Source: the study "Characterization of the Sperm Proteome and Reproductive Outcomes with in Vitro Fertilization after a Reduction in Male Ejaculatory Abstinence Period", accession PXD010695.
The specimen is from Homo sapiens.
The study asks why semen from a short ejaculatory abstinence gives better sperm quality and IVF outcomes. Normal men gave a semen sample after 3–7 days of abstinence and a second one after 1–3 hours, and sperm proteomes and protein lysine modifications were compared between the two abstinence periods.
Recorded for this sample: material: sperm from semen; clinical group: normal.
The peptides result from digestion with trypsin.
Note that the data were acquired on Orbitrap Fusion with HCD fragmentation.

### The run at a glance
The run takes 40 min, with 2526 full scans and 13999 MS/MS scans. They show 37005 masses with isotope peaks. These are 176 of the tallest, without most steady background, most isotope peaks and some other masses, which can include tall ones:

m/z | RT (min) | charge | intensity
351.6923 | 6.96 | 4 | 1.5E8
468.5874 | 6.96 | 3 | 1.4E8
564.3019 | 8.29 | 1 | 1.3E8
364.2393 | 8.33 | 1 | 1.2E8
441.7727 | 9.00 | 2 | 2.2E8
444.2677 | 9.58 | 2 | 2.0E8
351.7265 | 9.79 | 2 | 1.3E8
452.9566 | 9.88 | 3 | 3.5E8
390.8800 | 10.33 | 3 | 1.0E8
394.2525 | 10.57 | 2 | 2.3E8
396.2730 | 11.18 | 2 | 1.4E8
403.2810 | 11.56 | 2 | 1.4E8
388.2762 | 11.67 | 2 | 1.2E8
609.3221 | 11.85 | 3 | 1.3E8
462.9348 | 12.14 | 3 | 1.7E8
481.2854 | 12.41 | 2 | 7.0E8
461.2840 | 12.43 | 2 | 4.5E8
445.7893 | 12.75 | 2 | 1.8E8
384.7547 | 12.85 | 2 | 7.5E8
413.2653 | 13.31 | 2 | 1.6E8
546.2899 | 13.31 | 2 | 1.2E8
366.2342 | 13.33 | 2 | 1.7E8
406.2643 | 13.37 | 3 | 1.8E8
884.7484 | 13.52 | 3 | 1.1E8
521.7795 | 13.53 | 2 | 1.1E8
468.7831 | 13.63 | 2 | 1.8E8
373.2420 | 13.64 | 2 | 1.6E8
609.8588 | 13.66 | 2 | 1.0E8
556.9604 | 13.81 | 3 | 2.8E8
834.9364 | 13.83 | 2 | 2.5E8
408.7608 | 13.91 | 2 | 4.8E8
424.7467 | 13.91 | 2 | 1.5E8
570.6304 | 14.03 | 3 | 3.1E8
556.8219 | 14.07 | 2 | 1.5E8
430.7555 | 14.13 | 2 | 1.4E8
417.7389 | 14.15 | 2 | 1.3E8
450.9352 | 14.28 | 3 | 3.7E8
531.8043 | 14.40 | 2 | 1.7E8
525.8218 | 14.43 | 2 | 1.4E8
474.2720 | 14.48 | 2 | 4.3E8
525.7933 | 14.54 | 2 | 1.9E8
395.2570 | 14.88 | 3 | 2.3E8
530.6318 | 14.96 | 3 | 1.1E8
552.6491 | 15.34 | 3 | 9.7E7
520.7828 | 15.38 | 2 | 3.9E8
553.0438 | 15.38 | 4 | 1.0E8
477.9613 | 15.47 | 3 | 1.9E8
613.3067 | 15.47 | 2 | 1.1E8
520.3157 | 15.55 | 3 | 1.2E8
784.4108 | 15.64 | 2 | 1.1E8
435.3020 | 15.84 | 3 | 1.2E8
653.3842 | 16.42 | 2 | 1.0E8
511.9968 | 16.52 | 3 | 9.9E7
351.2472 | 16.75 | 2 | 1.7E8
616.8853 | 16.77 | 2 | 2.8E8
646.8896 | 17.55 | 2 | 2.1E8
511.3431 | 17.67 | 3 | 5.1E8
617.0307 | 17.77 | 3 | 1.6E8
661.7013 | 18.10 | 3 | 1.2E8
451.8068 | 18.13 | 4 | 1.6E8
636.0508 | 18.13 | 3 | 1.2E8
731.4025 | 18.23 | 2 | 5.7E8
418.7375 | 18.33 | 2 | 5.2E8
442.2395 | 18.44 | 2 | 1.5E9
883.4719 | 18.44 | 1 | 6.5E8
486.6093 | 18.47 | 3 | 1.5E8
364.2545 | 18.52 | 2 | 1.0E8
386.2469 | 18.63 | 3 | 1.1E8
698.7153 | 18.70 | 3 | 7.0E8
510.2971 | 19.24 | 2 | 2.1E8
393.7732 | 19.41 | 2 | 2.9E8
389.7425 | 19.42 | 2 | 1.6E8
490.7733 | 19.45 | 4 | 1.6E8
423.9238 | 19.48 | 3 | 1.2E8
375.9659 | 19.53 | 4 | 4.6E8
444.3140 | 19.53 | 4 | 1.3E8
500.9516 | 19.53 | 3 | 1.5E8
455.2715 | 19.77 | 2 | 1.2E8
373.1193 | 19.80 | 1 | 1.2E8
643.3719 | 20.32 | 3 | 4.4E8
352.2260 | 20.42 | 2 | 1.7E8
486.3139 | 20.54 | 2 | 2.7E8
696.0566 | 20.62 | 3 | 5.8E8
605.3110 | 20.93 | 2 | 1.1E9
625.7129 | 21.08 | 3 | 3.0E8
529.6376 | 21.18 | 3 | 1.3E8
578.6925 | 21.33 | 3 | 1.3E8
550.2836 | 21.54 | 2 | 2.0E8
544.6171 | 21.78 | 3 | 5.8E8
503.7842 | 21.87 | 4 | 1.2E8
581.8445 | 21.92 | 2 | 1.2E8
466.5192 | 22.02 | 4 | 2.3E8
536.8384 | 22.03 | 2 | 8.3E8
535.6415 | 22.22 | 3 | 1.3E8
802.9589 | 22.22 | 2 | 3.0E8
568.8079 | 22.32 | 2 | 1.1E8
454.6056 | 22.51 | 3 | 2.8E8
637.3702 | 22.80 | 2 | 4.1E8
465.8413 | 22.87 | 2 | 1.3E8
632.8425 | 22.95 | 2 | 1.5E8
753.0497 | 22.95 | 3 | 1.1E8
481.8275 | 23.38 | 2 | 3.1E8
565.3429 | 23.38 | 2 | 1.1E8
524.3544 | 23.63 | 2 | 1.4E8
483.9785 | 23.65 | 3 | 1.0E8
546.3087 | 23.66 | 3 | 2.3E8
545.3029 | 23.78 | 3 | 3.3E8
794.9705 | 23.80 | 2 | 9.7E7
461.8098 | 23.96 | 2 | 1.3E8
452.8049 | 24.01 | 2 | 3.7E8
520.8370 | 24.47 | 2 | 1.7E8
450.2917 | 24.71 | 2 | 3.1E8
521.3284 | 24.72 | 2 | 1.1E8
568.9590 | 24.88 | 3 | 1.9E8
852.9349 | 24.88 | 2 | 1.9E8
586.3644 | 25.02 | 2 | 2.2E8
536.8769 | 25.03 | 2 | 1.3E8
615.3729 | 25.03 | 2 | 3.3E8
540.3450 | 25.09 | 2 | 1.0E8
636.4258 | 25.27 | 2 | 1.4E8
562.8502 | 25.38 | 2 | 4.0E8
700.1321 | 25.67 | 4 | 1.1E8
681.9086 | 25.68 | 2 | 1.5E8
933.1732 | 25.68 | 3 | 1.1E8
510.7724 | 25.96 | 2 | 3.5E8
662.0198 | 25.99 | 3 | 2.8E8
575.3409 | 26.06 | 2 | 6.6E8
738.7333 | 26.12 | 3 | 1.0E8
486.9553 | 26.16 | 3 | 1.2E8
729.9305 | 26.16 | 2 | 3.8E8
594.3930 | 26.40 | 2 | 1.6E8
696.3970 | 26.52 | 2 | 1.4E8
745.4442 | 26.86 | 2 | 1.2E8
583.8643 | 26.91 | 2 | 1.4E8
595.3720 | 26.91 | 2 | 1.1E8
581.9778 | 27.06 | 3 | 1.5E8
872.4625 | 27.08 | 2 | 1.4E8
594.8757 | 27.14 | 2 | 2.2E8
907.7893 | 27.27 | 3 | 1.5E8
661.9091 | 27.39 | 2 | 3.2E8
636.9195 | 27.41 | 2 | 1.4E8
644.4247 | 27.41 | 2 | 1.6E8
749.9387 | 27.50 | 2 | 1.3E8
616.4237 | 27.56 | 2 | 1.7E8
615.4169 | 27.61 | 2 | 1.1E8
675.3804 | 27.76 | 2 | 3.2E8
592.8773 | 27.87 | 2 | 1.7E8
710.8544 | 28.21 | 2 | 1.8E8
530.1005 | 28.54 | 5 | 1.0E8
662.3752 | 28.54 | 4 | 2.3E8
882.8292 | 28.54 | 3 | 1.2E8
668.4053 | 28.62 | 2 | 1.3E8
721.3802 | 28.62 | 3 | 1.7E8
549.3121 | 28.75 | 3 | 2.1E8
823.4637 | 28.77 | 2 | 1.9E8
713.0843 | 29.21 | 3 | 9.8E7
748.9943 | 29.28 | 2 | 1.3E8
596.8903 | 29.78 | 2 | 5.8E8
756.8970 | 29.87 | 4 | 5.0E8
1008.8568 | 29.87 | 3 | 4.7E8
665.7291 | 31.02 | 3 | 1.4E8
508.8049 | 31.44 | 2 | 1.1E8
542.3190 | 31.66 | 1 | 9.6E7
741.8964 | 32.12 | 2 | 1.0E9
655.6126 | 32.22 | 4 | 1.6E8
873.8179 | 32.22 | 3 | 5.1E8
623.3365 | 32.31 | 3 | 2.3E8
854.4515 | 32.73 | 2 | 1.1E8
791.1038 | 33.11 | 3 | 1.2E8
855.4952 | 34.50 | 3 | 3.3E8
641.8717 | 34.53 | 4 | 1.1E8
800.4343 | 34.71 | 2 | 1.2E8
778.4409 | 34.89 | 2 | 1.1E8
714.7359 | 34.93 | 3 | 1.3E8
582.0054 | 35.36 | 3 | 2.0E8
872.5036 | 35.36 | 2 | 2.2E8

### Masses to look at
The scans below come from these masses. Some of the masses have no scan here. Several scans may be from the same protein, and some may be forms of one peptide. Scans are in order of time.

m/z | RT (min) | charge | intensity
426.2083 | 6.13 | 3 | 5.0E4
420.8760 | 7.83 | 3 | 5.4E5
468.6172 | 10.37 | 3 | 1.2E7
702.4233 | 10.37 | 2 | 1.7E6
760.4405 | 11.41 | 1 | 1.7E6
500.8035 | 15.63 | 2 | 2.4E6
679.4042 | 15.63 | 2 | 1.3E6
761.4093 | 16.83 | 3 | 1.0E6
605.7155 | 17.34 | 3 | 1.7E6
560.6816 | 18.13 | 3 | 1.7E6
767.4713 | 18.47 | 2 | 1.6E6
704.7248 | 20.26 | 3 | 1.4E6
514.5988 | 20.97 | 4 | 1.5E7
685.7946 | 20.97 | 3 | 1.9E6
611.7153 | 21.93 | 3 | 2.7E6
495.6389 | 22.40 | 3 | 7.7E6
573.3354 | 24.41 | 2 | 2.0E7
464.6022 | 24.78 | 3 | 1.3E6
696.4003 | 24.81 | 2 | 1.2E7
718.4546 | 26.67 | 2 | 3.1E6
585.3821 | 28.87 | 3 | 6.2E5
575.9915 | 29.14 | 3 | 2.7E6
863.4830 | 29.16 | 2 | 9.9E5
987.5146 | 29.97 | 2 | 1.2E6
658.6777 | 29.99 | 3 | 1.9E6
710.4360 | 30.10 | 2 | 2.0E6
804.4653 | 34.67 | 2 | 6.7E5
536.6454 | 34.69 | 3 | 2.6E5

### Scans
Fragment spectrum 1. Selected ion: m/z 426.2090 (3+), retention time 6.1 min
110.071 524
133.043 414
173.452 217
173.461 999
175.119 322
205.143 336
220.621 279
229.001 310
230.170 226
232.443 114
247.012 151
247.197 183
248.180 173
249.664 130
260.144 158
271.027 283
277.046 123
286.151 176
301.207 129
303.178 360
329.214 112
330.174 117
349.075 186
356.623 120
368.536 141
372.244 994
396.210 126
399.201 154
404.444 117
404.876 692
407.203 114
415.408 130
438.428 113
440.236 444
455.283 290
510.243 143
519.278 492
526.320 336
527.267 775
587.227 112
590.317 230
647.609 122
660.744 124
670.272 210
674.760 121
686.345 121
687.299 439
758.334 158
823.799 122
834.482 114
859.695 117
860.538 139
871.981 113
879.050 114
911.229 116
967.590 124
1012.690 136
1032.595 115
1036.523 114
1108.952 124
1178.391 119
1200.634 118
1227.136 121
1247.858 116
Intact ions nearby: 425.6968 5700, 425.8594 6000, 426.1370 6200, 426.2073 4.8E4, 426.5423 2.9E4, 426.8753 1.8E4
Ranked matches:
1) [+229.1629]-AAM[+15.9949]AC[+57.0215]SHQR	high
From: Hyaluronidase-3 (HYAL3, O43820)
Marked peaks: 110.071 immonium H; 133.043 immonium C(cam); 175.119 y1; 220.621 y3^2; 230.170 tag ion; 286.151 y2-NH3; 301.207 b1; 303.178 y2; 372.244 b2; 404.876 precursor-CH4SO^3; 440.236 y3; 455.283 b3-CH4SO; 510.243 y4-NH3; 519.278 b3; 526.320 b4-CH4SO; 527.267 y4; 590.317 b4; 670.272 y5-NH3; 686.345 b5-CH4SO; 687.299 y5; 758.334 y6

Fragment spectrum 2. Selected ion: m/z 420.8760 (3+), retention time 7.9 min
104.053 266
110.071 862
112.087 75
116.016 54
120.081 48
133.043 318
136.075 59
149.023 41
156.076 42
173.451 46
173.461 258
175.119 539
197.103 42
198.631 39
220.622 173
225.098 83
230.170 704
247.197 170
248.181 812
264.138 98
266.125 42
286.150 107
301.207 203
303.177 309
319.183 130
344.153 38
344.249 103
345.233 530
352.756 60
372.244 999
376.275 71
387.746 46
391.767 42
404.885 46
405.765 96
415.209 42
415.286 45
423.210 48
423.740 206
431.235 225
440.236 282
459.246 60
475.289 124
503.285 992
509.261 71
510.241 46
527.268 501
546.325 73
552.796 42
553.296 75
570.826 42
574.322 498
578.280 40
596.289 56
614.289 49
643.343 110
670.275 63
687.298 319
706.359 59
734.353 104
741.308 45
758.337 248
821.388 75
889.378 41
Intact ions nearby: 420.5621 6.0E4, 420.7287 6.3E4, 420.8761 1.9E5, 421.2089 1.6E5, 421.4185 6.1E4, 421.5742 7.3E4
Compared with scan 1, this peptide measures about 16.00 Da lighter. The peaks in common include that scan's b2, y1, y2, y3, y3^2, y4, y5 and y6. Shifted by that mass: that scan's b3 to 503.285, b4 to 574.322.
Ranked matches:
1) [+229.1629]-AAMAC[+57.0215]SHQR	high
From: Hyaluronidase-3 (HYAL3, O43820)
Marked peaks: 104.053 immonium M; 110.071 immonium H; 112.087 immonium R-NH3; 133.043 immonium C(cam); 175.119 y1; 197.103 SH-CO internal; 220.622 y3^2; 225.098 SH internal; 230.170 tag ion; 264.138 y4^2; 266.125 HQ internal; 286.150 y2-NH3; 301.207 b1; 303.177 y2; 344.153 y5^2; 344.249 a2; 372.244 b2; 423.210 y3-NH3; 440.236 y3; 475.289 a3; 503.285 b3; 509.261 y4-H2O; 510.241 y4-NH3; 527.268 y4; 546.325 a4; 574.322 b4; 670.275 y5-NH3; 687.298 y5; 706.359 a5; 734.353 b5; 741.308 y6-NH3; 758.337 y6; 821.388 b6; 889.378 y7

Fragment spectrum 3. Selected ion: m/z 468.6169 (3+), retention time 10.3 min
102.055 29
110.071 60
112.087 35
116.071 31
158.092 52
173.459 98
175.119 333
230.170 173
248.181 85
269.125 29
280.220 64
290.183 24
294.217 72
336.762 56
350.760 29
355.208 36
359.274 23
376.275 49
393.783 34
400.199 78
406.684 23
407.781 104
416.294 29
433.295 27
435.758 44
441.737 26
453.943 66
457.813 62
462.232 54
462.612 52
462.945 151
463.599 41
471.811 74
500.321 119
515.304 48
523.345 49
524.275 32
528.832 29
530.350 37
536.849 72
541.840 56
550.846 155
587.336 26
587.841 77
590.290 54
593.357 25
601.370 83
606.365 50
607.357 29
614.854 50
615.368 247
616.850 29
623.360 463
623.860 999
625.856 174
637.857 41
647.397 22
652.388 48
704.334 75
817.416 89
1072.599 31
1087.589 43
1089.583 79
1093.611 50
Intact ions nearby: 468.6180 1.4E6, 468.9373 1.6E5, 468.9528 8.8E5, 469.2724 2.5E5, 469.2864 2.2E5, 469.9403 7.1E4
Ranked matches:
1) [+229.1629]-K[+229.1629]LNQGTER	high
From: NADPH--cytochrome P450 reductase (POR, P16435)
Marked peaks: 102.055 immonium E; 112.087 immonium R-NH3; 158.092 y1-NH3; 175.119 y1; 230.170 tag ion; 294.217 b1^2; 350.760 b2^2; 407.781 b3^2; 462.232 y4; 462.612 precursor-H2O^3; 462.945 precursor-NH3^3; 471.811 b4^2; 500.321 b5^2; 541.840 b6-H2O^2; 550.846 b6^2; 590.290 y5; 606.365 b7-H2O^2; 615.368 b7^2; 704.334 y6; 817.416 y7

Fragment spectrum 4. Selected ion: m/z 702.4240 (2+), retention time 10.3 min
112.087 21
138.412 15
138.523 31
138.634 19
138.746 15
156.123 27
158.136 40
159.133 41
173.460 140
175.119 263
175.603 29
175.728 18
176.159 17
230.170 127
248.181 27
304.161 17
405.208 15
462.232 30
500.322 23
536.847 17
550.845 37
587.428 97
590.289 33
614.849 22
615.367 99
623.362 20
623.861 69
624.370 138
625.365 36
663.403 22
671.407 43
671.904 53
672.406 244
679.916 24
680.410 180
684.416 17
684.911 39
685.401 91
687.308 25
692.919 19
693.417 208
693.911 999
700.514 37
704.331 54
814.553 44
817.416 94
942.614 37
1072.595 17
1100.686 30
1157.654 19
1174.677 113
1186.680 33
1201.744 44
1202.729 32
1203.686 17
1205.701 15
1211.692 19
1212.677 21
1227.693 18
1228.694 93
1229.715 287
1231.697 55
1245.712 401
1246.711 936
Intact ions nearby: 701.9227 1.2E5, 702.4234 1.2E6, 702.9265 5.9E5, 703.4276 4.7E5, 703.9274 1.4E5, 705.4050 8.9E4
Same neutral mass as scan 3, in a different charge state and at about the same time. Shared peaks include scan 3's b5^2, b6^2, b7^2, y1, y4, y5, y6 and y7.
Ranked matches:
1) [+229.1629]-K[+229.1629]LNQGTER	high
From: NADPH--cytochrome P450 reductase (POR, P16435)
Marked peaks: 112.087 immonium R-NH3; 175.119 y1; 230.170 tag ion; 304.161 y2; 405.208 y3; 462.232 y4; 500.322 b5^2; 550.845 b6^2; 587.428 b1; 590.289 y5; 615.367 b7^2; 687.308 y6-NH3; 693.417 precursor-H2O^2; 693.911 precursor-NH3^2; 700.514 b2; 704.331 y6; 814.553 b3; 817.416 y7; 942.614 b4; 1100.686 b6; 1229.715 b7

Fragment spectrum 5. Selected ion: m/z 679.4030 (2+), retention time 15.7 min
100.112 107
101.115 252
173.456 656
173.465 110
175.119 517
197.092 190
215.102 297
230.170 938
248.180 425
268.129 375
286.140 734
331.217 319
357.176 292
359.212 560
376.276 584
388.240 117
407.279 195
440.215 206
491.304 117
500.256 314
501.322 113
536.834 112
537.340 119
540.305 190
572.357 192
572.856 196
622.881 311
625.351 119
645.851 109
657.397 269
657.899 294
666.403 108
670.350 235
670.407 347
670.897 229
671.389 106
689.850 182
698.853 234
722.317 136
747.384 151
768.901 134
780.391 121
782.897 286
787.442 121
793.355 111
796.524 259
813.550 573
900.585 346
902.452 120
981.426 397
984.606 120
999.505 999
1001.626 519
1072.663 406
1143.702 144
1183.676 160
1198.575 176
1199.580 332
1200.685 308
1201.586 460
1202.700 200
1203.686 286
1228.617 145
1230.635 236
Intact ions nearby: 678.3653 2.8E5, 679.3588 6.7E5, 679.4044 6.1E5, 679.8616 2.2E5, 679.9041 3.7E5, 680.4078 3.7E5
Ranked matches:
1) [+42.0106]-ATAATSPALK[+229.1629]R	high
From: Conserved oligomeric Golgi complex subunit 1 (COG1, Q8WTW3)
Marked peaks: 175.119 y1; 197.092 b2-H2O; 215.102 b2; 230.170 tag ion; 268.129 b3-H2O; 286.140 b3; 357.176 b4; 407.279 y5^2; 440.215 b5-H2O; 501.322 y7^2; 536.834 y8^2; 537.340 y8^2+i; 572.357 y9^2; 572.856 y9^2+i; 622.881 y10^2; 670.407 precursor-H2O^2; 670.897 precursor-NH3^2; 796.524 y5-NH3; 813.550 y5; 900.585 y6; 984.606 y7-NH3; 1001.626 y7; 1072.663 y8; 1143.702 y9; 1183.676 b10

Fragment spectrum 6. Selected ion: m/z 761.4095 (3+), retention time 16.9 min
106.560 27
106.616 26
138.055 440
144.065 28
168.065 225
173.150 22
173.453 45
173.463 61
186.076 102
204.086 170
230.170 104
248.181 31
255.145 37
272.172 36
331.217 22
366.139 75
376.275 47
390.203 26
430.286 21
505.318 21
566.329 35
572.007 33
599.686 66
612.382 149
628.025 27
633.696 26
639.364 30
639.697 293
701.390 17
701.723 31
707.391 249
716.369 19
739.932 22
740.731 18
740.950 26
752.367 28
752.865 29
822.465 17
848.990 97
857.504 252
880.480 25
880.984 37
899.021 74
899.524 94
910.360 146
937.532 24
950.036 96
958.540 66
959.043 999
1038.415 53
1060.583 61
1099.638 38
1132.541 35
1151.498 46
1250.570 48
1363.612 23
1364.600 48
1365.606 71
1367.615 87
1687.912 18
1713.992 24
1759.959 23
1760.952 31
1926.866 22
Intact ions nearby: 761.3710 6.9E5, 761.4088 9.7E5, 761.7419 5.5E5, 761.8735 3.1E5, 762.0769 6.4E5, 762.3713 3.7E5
Ranked matches: none found
Some peaks fit a peptide that may have been co-isolated: [+229.1629]-C[+57.0215]SC[+57.0215]ASDGALVPR, charge 2, m/z 761.37; its peaks: 272.172 y2; 612.382 y6; 910.360 b6; 1038.415 b8; 1132.541 y11; 1151.498 b9; 1250.570 b10

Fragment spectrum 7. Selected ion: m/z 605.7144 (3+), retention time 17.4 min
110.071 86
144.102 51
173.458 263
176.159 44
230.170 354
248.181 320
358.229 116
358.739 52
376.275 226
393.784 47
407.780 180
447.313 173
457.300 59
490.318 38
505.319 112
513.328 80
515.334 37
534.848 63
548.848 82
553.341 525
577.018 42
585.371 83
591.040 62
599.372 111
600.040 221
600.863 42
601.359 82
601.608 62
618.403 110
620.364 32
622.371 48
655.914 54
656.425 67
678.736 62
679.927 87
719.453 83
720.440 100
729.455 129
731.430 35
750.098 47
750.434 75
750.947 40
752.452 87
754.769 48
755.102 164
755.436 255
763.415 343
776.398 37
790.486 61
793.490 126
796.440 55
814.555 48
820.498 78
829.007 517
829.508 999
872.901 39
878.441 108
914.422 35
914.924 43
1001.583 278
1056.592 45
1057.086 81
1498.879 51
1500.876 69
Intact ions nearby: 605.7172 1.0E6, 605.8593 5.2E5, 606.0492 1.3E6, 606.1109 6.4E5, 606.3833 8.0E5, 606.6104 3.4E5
Ranked matches:
1) [+229.1629]-QVK[+229.1629]PNATLEK[+229.1629]	high
From: Ceramide synthase 4 (CERS4, Q9HA82)
Marked peaks: 230.170 tag ion; 358.229 b1; 376.275 y1; 407.780 b3^2; 457.300 b2; 505.319 y2; 513.328 b5^2; 548.848 b6^2; 599.372 b7^2; 600.040 precursor-NH3^3; 618.403 y3; 655.914 b8^2; 679.927 y8^2; 719.453 y4; 720.440 b9^2; 729.455 y9^2; 790.486 y5; 814.555 b3; 1001.583 y7

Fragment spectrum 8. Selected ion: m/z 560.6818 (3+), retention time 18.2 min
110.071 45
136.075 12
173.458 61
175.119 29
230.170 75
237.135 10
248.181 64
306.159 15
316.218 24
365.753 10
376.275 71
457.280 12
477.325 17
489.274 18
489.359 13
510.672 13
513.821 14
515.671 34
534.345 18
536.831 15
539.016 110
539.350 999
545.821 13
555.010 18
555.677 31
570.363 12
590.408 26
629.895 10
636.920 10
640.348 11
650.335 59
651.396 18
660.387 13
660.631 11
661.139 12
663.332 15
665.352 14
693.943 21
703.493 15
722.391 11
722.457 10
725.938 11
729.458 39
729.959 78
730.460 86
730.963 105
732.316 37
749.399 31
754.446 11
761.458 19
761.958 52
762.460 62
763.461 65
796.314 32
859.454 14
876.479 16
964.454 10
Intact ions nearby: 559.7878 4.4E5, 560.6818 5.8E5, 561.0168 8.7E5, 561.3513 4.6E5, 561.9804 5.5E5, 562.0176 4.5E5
Ranked matches:
1) [+229.1629]-NM[+15.9949]K[+229.1629]EILTK[+229.1629]	fairly high
From: Leucine zipper transcription factor-like protein 1 (LZTFL1, Q9NQ48)
Marked peaks: 230.170 tag ion; 316.218 a1; 376.275 y1; 477.325 y2; 489.274 b4^2; 539.350 precursor-CH4SO^3; 545.821 b5^2; 555.010 precursor-NH3^3; 590.408 y3; 703.493 y4

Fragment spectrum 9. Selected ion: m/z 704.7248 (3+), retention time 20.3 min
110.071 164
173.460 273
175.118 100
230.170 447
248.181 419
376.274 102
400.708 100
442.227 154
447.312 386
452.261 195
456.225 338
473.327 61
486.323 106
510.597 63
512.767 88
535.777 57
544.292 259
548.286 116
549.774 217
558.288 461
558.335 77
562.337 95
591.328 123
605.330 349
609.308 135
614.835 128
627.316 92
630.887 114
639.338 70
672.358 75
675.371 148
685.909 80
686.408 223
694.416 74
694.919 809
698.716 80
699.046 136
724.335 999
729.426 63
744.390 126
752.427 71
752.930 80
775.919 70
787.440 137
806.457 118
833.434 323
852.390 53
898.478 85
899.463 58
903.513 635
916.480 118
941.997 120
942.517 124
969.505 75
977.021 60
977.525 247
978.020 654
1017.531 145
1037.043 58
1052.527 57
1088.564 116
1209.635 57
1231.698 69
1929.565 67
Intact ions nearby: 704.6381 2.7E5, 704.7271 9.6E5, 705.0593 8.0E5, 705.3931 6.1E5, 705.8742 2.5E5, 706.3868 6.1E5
Ranked matches:
1) [+229.1629]-SYEN[+0.9840]QK[+229.1629]PPFDAK[+229.1629]	high
From: NADPH--cytochrome P450 reductase (POR, P16435)
Marked peaks: 230.170 tag ion; 376.274 y1; 447.312 y2; 452.261 y6^2; 486.323 QK[+229.1629] internal; 562.337 y3; 605.330 b6^2; 609.308 b3; 630.887 y7^2; 685.909 y8-H2O^2; 686.408 y8-NH3^2; 694.919 y8^2; 698.716 precursor-H2O^3; 699.046 precursor-NH3^3; 724.335 b4; 752.427 y9^2; 752.930 y9^2+i; 775.919 b9^2; 806.457 y5; 833.434 b10^2; 852.390 b5; 898.478 y11^2; 903.513 y6; 1209.635 b6

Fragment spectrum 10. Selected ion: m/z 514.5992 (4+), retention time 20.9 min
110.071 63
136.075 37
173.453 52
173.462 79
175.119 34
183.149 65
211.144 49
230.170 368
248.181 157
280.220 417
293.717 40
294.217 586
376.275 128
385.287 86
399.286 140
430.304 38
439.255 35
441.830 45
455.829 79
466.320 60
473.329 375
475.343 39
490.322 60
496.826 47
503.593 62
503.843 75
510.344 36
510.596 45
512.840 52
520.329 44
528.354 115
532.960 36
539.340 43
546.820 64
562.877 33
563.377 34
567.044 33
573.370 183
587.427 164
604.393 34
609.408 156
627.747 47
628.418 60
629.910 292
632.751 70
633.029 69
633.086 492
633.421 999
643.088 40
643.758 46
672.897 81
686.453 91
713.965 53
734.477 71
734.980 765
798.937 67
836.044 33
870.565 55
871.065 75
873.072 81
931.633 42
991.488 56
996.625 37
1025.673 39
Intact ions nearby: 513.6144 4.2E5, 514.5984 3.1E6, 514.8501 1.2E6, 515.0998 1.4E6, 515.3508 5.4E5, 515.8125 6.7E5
Ranked matches:
1) [+229.1629]-K[+229.1629]PILDVTK[+229.1629]PK[+229.1629]	high
From: Leucine zipper transcription factor-like protein 1 (LZTFL1, Q9NQ48)
Marked peaks: 183.149 PI-CO internal; 211.144 PI internal; 230.170 tag ion; 294.217 b1^2; 376.275 y1; 399.286 b3^2; 439.255 PILD internal; 455.829 b4^2; 466.320 y4^2; 473.329 y2; 490.322 y9^3; 510.344 precursor-NH3^4; 510.596 precursor-NH3^4+i; 528.354 b8^3; 562.877 b6^2; 563.377 b6^2+i; 573.370 y6^2; 587.427 b1; 604.393 b7-H2O^2; 629.910 y7^2; 686.453 y8^2; 734.980 y9^2; 931.633 y4; 1025.673 b5

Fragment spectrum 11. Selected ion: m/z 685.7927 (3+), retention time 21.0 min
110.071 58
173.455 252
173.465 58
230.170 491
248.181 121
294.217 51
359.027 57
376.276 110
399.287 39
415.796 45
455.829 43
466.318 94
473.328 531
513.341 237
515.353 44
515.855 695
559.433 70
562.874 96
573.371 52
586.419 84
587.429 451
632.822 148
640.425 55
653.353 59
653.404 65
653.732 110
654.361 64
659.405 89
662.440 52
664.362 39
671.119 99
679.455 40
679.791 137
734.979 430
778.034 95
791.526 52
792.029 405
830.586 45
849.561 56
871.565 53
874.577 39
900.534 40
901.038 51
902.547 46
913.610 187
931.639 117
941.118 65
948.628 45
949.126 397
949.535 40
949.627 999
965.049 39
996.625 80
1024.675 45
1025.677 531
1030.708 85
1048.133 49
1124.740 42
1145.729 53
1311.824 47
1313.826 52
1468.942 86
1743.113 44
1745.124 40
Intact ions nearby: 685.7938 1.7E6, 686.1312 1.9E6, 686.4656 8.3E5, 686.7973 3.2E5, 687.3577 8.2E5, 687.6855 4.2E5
The same neutral mass as scan 10, at another charge and at about the same time. Recurring here: that scan's b5, b6^2, y1, y2, y4, y4^2, y6^2 and y9^2.
Ranked matches:
1) [+229.1629]-K[+229.1629]PILDVTK[+229.1629]PK[+229.1629]	high
From: Leucine zipper transcription factor-like protein 1 (LZTFL1, Q9NQ48)
Marked peaks: 230.170 tag ion; 294.217 b1^2; 376.276 y1; 399.287 b3^2; 415.796 y3^2; 455.829 b4^2; 466.318 y4^2; 473.328 y2; 513.341 b5^2; 515.855 y5^2; 559.433 a1; 562.874 b6^2; 573.371 y6^2; 587.429 b1; 679.791 precursor-H2O^3; 734.979 y9^2; 792.029 b8^2; 830.586 y3; 931.639 y4; 1025.677 b5; 1030.708 y5; 1124.740 b6; 1145.729 y6; 1468.942 y9

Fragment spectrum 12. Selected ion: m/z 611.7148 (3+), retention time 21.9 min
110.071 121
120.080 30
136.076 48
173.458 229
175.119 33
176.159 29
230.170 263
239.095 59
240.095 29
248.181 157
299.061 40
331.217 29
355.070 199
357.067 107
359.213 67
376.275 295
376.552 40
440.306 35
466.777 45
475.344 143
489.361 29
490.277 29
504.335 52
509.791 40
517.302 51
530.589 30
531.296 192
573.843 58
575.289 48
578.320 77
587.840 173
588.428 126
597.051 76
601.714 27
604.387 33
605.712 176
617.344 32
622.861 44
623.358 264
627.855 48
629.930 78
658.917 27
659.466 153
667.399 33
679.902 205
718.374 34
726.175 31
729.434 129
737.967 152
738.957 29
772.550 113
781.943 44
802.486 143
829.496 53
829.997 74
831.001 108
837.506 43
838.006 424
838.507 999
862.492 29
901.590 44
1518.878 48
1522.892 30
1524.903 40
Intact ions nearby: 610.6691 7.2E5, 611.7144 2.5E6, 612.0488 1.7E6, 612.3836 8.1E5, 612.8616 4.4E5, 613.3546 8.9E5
Ranked matches:
1) [+229.1629]-ESEK[+229.1629]ELALVK[+229.1629]	high
From: Cation-dependent mannose-6-phosphate receptor (M6PR, P20645)
Marked peaks: 230.170 tag ion; 331.217 a1; 359.213 b1; 376.275 y1; 466.777 b4^2; 475.344 y2; 531.296 b5^2; 575.289 b3; 587.840 b6^2; 588.428 y3; 605.712 precursor-H2O^3; 623.358 b7^2; 629.930 y7^2; 659.466 y4; 679.902 b8^2; 729.434 b9^2; 737.967 y9^2; 772.550 y5; 901.590 y6

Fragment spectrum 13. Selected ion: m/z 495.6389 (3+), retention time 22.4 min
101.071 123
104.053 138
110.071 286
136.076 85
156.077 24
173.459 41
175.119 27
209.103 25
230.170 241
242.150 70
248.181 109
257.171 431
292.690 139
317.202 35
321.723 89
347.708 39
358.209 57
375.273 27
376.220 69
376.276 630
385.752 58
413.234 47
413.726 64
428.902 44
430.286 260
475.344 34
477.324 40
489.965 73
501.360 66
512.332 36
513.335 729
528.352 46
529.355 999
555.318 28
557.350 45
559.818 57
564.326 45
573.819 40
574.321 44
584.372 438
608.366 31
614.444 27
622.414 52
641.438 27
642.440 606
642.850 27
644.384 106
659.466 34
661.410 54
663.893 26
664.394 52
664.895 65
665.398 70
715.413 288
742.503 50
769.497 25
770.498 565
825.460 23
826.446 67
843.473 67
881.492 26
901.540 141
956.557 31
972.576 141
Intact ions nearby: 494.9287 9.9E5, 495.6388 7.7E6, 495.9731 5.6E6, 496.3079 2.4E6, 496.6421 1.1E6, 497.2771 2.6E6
Ranked matches:
1) [+229.1629]-LVSIAGTRPSVR	very low
From: Elongator complex protein 4 (ELP4, Q96EB1), if the peptide is right
Marked peaks: 175.119 y1; 230.170 tag ion; 242.150 IAG internal; 358.209 y6^2; 413.234 y8-H2O^2; 413.726 y8-NH3^2; 489.965 precursor-NH3^3; 501.360 a3; 529.355 b3; 614.444 a4; 642.440 b4; 715.413 y6; 742.503 a6; 770.498 b6; 825.460 y8-H2O; 826.446 y8-NH3; 843.473 y8; 956.557 y9

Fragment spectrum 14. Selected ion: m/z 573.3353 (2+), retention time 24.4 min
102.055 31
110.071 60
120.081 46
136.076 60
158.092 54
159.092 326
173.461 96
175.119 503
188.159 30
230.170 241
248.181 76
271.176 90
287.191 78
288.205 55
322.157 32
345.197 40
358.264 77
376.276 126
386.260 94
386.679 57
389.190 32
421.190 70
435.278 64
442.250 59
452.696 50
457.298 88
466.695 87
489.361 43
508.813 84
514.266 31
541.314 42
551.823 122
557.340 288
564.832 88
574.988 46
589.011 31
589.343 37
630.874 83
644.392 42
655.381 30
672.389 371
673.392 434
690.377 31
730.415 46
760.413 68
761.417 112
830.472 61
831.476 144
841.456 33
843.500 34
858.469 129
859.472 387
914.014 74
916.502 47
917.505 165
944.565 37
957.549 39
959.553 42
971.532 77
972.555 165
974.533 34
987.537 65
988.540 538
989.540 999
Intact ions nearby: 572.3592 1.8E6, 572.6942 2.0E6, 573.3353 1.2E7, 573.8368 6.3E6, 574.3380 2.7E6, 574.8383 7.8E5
Ranked matches:
1) [+229.1629]-GVATNWLR	high
From: NADPH--cytochrome P450 reductase (POR, P16435)
Marked peaks: 158.092 y1-NH3; 159.092 immonium W; 175.119 y1; 230.170 tag ion; 271.176 y2-NH3; 287.191 b1; 288.205 y2; 345.197 y5^2; 358.264 a2; 386.260 b2; 457.298 b3; 564.832 precursor-NH3^2; 644.392 a5; 672.389 b5; 760.413 y6; 830.472 a6; 841.456 b6-NH3; 858.469 b6; 859.472 y7

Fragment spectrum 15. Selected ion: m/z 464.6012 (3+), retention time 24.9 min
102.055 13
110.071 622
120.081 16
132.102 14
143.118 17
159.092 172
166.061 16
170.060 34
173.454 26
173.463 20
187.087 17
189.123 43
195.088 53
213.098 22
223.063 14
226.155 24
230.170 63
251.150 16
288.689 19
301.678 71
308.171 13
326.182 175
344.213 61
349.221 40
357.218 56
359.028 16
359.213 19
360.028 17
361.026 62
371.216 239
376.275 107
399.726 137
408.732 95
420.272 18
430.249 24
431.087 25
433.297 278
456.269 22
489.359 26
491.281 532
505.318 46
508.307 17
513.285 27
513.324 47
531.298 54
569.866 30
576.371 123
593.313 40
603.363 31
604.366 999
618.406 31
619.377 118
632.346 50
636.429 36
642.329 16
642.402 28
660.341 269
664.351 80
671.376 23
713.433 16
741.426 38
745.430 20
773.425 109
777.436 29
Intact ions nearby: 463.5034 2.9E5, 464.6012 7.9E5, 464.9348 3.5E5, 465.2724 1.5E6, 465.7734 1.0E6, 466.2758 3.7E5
Ranked matches:
1) [+229.1629]-EATELWGK[+229.1629]	high
From: Retinoid-inducible serine carboxypeptidase (SCPEP1, Q9HB40)
Marked peaks: 102.055 immonium E; 159.092 immonium W; 230.170 tag ion; 301.678 y3-NH3^2; 359.213 b1; 376.275 y1; 430.249 b2; 433.297 y2; 513.285 b3-H2O; 531.298 b3; 619.377 y3; 632.346 a4; 642.329 b4-H2O; 660.341 b4; 745.430 a5; 773.425 b5

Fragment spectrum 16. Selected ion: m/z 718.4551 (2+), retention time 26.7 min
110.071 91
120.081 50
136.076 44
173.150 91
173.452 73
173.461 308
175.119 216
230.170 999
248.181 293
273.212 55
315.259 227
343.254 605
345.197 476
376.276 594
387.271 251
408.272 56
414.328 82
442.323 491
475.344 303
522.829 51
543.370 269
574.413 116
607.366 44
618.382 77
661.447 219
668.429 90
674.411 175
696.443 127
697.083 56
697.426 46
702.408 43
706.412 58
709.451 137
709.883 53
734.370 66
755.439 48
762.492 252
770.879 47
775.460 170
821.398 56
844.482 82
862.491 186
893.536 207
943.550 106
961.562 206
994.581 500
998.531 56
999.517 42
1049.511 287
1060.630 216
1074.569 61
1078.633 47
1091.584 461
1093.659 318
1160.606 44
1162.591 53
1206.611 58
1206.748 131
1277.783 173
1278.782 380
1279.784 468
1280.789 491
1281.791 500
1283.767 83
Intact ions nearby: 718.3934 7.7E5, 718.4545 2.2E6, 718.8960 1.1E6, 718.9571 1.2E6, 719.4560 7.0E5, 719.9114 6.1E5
Ranked matches:
1) [+229.1629]-LVTMTSVVK[+229.1629]	high
From: Small kinetochore-associated protein (KNSTRN, Q9Y448)
Marked peaks: 230.170 tag ion; 315.259 a1; 343.254 b1; 376.276 y1; 414.328 a2; 442.323 b2; 475.344 y2; 543.370 b3; 574.413 y3; 661.447 y4; 674.411 b4; 709.451 precursor-H2O^2; 762.492 y5; 775.460 b5; 844.482 b6-H2O; 862.491 b6; 893.536 y6; 943.550 b7-H2O; 961.562 b7; 994.581 y7; 1060.630 b8; 1093.659 y8

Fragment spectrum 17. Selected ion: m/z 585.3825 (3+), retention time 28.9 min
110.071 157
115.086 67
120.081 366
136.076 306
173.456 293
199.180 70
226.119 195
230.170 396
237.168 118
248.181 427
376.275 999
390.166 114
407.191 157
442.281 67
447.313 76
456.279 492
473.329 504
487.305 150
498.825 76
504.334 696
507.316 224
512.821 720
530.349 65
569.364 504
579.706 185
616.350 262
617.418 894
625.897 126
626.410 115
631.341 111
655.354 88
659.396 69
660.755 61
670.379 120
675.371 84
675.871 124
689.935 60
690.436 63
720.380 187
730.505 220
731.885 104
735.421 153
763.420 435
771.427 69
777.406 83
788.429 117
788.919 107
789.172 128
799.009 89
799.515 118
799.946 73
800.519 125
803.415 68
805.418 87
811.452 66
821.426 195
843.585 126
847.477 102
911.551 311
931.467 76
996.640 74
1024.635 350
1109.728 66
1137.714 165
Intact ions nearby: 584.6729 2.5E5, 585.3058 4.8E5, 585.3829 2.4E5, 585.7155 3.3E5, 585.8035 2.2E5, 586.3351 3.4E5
Ranked matches:
1) [+229.1629]-RPVSLELILQK[+229.1629]	high
From: Proline-rich protein 30 (PRR30, Q53SZ7)
Marked peaks: 230.170 tag ion; 376.275 y1; 456.279 b6^2; 487.305 y2-NH3; 504.334 y2; 512.821 b7^2; 569.364 b8^2; 579.706 precursor-NH3^3; 617.418 y3; 689.935 b10^2; 690.436 b10^2+i; 730.505 y4; 843.585 y5; 911.551 b6; 996.640 a7; 1024.635 b7; 1109.728 a8; 1137.714 b8

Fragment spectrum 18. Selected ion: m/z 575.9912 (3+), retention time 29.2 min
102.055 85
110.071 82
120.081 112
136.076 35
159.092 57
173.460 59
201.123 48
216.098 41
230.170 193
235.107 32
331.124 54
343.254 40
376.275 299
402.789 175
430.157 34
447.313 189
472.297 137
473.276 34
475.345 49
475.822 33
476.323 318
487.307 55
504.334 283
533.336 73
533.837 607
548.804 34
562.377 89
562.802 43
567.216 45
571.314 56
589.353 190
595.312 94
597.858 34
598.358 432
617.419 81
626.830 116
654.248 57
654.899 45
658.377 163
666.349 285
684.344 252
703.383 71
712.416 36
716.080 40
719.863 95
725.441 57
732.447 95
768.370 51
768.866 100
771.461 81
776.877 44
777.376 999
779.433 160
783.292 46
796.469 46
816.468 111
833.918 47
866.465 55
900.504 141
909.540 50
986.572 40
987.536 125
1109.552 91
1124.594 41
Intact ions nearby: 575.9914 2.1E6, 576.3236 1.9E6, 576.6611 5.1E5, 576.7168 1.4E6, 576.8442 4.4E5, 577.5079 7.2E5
Ranked matches:
1) [+229.1629]-SFMALSQDIQK[+229.1629]	high
From: Caprin-1 (CAPRIN1, Q14444)
Marked peaks: 120.081 immonium F; 230.170 tag ion; 331.124 SQD internal; 376.275 y1; 487.307 y2-NH3; 504.334 y2; 595.312 b3; 617.419 y3; 666.349 b4; 732.447 y4; 779.433 b5; 866.465 b6; 1109.552 b8

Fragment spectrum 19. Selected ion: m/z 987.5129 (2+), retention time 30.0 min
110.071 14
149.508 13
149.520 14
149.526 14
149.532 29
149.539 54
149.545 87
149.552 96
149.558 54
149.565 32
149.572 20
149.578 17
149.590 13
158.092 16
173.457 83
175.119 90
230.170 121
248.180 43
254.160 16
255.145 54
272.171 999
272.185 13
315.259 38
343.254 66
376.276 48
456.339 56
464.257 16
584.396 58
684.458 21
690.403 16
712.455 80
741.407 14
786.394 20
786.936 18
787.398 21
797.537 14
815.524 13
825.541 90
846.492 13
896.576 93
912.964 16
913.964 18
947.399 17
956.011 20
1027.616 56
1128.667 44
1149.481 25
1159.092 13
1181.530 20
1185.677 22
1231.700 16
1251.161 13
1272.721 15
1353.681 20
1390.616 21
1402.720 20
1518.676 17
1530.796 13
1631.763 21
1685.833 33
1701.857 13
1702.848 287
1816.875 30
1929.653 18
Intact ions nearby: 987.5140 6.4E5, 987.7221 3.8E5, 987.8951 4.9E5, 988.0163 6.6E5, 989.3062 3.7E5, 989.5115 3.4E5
Ranked matches:
1) [+229.1629]-LLQQLAMTGSEEGDPR	high
From: GTPase-activating protein and VPS9 domain-containing protein 1 (GAPVD1, Q14C86)
Marked peaks: 158.092 y1-NH3; 175.119 y1; 230.170 tag ion; 254.160 y2-H2O; 255.145 y2-NH3; 272.171 y2; 315.259 a1; 343.254 b1; 456.339 b2; 584.396 b3; 684.458 a4; 712.455 b4; 825.541 b5; 896.576 b6; 947.399 y9; 1027.616 b7; 1128.667 b8; 1149.481 y11; 1185.677 b9; 1272.721 b10; 1390.616 y13; 1518.676 y14; 1530.796 b12; 1631.763 y15; 1685.833 b14-NH3; 1702.848 b14

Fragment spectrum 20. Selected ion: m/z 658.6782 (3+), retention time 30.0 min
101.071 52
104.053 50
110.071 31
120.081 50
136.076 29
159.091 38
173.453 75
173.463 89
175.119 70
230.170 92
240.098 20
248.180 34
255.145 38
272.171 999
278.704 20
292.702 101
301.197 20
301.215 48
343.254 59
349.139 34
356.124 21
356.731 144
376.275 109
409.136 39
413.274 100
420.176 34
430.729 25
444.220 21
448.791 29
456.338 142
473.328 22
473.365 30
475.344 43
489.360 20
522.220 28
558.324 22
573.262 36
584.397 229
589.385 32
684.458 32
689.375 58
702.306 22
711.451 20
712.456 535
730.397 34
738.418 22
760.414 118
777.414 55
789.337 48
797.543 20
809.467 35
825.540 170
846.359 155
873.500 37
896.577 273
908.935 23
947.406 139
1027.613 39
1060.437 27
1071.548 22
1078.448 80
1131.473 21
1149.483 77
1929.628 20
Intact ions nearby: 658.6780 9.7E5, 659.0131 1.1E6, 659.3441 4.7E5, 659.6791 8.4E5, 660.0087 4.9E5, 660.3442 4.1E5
The same neutral mass as scan 19, in a different charge state and at about the same time. The peaks in common include scan 19's b4, b5, b6, b7, y1, y2, y9 and y11.
Ranked matches:
1) [+229.1629]-LLQQLAMTGSEEGDPR	high
From: GTPase-activating protein and VPS9 domain-containing protein 1 (GAPVD1, Q14C86)
Marked peaks: 101.071 immonium Q; 104.053 immonium M; 175.119 y1; 230.170 tag ion; 255.145 y2-NH3; 272.171 y2; 343.254 b1; 444.220 y4; 456.338 b2; 573.262 y5; 584.397 b3; 684.458 a4; 702.306 y6; 712.456 b4; 789.337 y7; 797.543 a5; 825.540 b5; 846.359 y8; 896.577 b6; 947.406 y9; 1027.613 b7; 1060.437 y10-H2O; 1078.448 y10; 1131.473 y11-H2O; 1149.483 y11

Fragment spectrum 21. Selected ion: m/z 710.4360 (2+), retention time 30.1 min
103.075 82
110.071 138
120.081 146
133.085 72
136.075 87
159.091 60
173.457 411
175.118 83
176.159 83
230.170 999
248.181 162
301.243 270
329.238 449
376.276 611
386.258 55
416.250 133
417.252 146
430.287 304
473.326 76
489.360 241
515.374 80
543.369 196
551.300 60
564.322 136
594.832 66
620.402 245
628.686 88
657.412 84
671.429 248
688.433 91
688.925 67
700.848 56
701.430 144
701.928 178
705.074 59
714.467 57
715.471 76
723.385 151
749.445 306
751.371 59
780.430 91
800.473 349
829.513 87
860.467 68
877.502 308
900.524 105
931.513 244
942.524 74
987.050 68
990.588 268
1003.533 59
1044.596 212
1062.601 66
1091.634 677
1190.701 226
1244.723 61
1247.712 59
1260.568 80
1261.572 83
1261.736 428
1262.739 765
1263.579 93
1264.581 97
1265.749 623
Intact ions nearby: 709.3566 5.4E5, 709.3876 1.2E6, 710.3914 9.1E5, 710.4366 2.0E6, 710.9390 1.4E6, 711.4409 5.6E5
Ranked matches:
1) [+229.1629]-VTLQEMLK[+229.1629]	high
From: Conserved oligomeric Golgi complex subunit 1 (COG1, Q8WTW3)
Marked peaks: 230.170 tag ion; 301.243 a1; 329.238 b1; 376.276 y1; 430.287 b2; 489.360 y2; 515.374 a3; 543.369 b3; 620.402 y3; 671.429 b4; 701.430 precursor-H2O^2; 701.928 precursor-NH3^2; 749.445 y4; 800.473 b5; 860.467 y5-NH3; 877.502 y5; 931.513 b6; 990.588 y6; 1044.596 b7; 1091.634 y7

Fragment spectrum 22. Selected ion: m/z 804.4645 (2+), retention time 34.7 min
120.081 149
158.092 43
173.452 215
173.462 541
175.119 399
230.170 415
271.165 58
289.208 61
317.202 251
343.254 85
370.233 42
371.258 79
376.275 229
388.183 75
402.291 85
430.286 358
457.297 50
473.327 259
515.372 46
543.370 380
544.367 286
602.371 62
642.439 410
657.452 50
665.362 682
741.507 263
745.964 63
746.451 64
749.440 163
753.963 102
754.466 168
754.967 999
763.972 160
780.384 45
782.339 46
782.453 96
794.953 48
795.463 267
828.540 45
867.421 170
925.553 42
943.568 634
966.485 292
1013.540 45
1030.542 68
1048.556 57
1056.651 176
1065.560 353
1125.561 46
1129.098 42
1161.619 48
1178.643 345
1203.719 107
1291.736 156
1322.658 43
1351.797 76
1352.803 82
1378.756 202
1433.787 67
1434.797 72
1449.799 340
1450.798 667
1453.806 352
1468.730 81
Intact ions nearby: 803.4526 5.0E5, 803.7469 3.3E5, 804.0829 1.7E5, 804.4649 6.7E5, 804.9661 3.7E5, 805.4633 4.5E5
Ranked matches:
1) [+229.1629]-SLLVVSDLFTER	high
From: Huntingtin (HTT, P42858)
Marked peaks: 120.081 immonium F; 158.092 y1-NH3; 175.119 y1; 230.170 tag ion; 289.208 a1; 317.202 b1; 388.183 y3-NH3; 402.291 a2; 430.286 b2; 515.372 a3; 543.370 b3; 642.439 b4; 665.362 y5; 741.507 b5; 780.384 y6; 795.463 precursor-H2O^2; 828.540 b6; 867.421 y7; 925.553 b7-H2O; 943.568 b7; 966.485 y8; 1056.651 b8; 1065.560 y9; 1161.619 y10-NH3; 1178.643 y10; 1203.719 b9; 1291.736 y11

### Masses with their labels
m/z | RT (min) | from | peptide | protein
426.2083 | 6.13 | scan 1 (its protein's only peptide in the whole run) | [+229.1629]-AAM[+15.9949]AC[+57.0215]SHQR | HYAL3 (rests on one peptide)
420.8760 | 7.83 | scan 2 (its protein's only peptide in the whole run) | [+229.1629]-AAMAC[+57.0215]SHQR | HYAL3 (rests on one peptide)
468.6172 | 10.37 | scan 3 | [+229.1629]-K[+229.1629]LNQGTER | POR
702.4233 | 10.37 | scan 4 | [+229.1629]-K[+229.1629]LNQGTER | POR
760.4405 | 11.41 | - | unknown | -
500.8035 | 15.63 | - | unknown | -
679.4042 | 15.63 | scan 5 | [+42.0106]-ATAATSPALK[+229.1629]R | COG1
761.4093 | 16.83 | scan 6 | unknown | -
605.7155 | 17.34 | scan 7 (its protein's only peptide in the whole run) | [+229.1629]-QVK[+229.1629]PNATLEK[+229.1629] | CERS4 (rests on one peptide)
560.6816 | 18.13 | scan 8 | [+229.1629]-NM[+15.9949]K[+229.1629]EILTK[+229.1629] | LZTFL1
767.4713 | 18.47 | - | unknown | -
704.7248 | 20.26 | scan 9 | [+229.1629]-SYEN[+0.9840]QK[+229.1629]PPFDAK[+229.1629] | POR
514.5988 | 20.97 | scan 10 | [+229.1629]-K[+229.1629]PILDVTK[+229.1629]PK[+229.1629] | LZTFL1
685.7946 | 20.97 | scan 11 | [+229.1629]-K[+229.1629]PILDVTK[+229.1629]PK[+229.1629] | LZTFL1
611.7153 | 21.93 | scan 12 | [+229.1629]-ESEK[+229.1629]ELALVK[+229.1629] | M6PR
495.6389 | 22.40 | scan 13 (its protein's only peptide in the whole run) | [+229.1629]-LVSIAGTRPSVR (only a guess) | ELP4, if the peptide is right (rests on one peptide)
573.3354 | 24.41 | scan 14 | [+229.1629]-GVATNWLR | POR
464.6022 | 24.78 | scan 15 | [+229.1629]-EATELWGK[+229.1629] | SCPEP1
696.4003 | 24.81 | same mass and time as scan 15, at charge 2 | [+229.1629]-EATELWGK[+229.1629] | SCPEP1
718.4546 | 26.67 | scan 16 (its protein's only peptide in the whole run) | [+229.1629]-LVTMTSVVK[+229.1629] | KNSTRN (rests on one peptide)
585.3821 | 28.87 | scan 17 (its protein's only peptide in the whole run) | [+229.1629]-RPVSLELILQK[+229.1629] | PRR30 (rests on one peptide)
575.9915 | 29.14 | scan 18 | [+229.1629]-SFMALSQDIQK[+229.1629] | CAPRIN1
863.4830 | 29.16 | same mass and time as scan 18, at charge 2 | [+229.1629]-SFMALSQDIQK[+229.1629] | CAPRIN1
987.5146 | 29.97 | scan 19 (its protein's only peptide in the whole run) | [+229.1629]-LLQQLAMTGSEEGDPR | GAPVD1 (rests on one peptide)
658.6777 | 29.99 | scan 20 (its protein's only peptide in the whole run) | [+229.1629]-LLQQLAMTGSEEGDPR | GAPVD1 (rests on one peptide)
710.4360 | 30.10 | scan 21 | [+229.1629]-VTLQEMLK[+229.1629] | COG1
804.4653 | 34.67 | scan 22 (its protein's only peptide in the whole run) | [+229.1629]-SLLVVSDLFTER | HTT (rests on one peptide)
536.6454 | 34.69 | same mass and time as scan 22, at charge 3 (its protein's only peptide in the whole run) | [+229.1629]-SLLVVSDLFTER | HTT (rests on one peptide)

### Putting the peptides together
- Scans 3, 4, 9 and 14: 3 peptides of NADPH--cytochrome P450 reductase (POR, P16435). These scans cover residues 268-279, 291-298 and 488-495 of its 677 residues.
- Scans 5 and 21: 2 peptides of Conserved oligomeric Golgi complex subunit 1 (COG1, Q8WTW3). These scans cover residues 2-12 and 767-774 of its 980 residues.
- Scans 8, 10 and 11: 2 peptides of Leucine zipper transcription factor-like protein 1 (LZTFL1, Q9NQ48). These scans cover residues 128-137 and 273-280 of its 299 residues.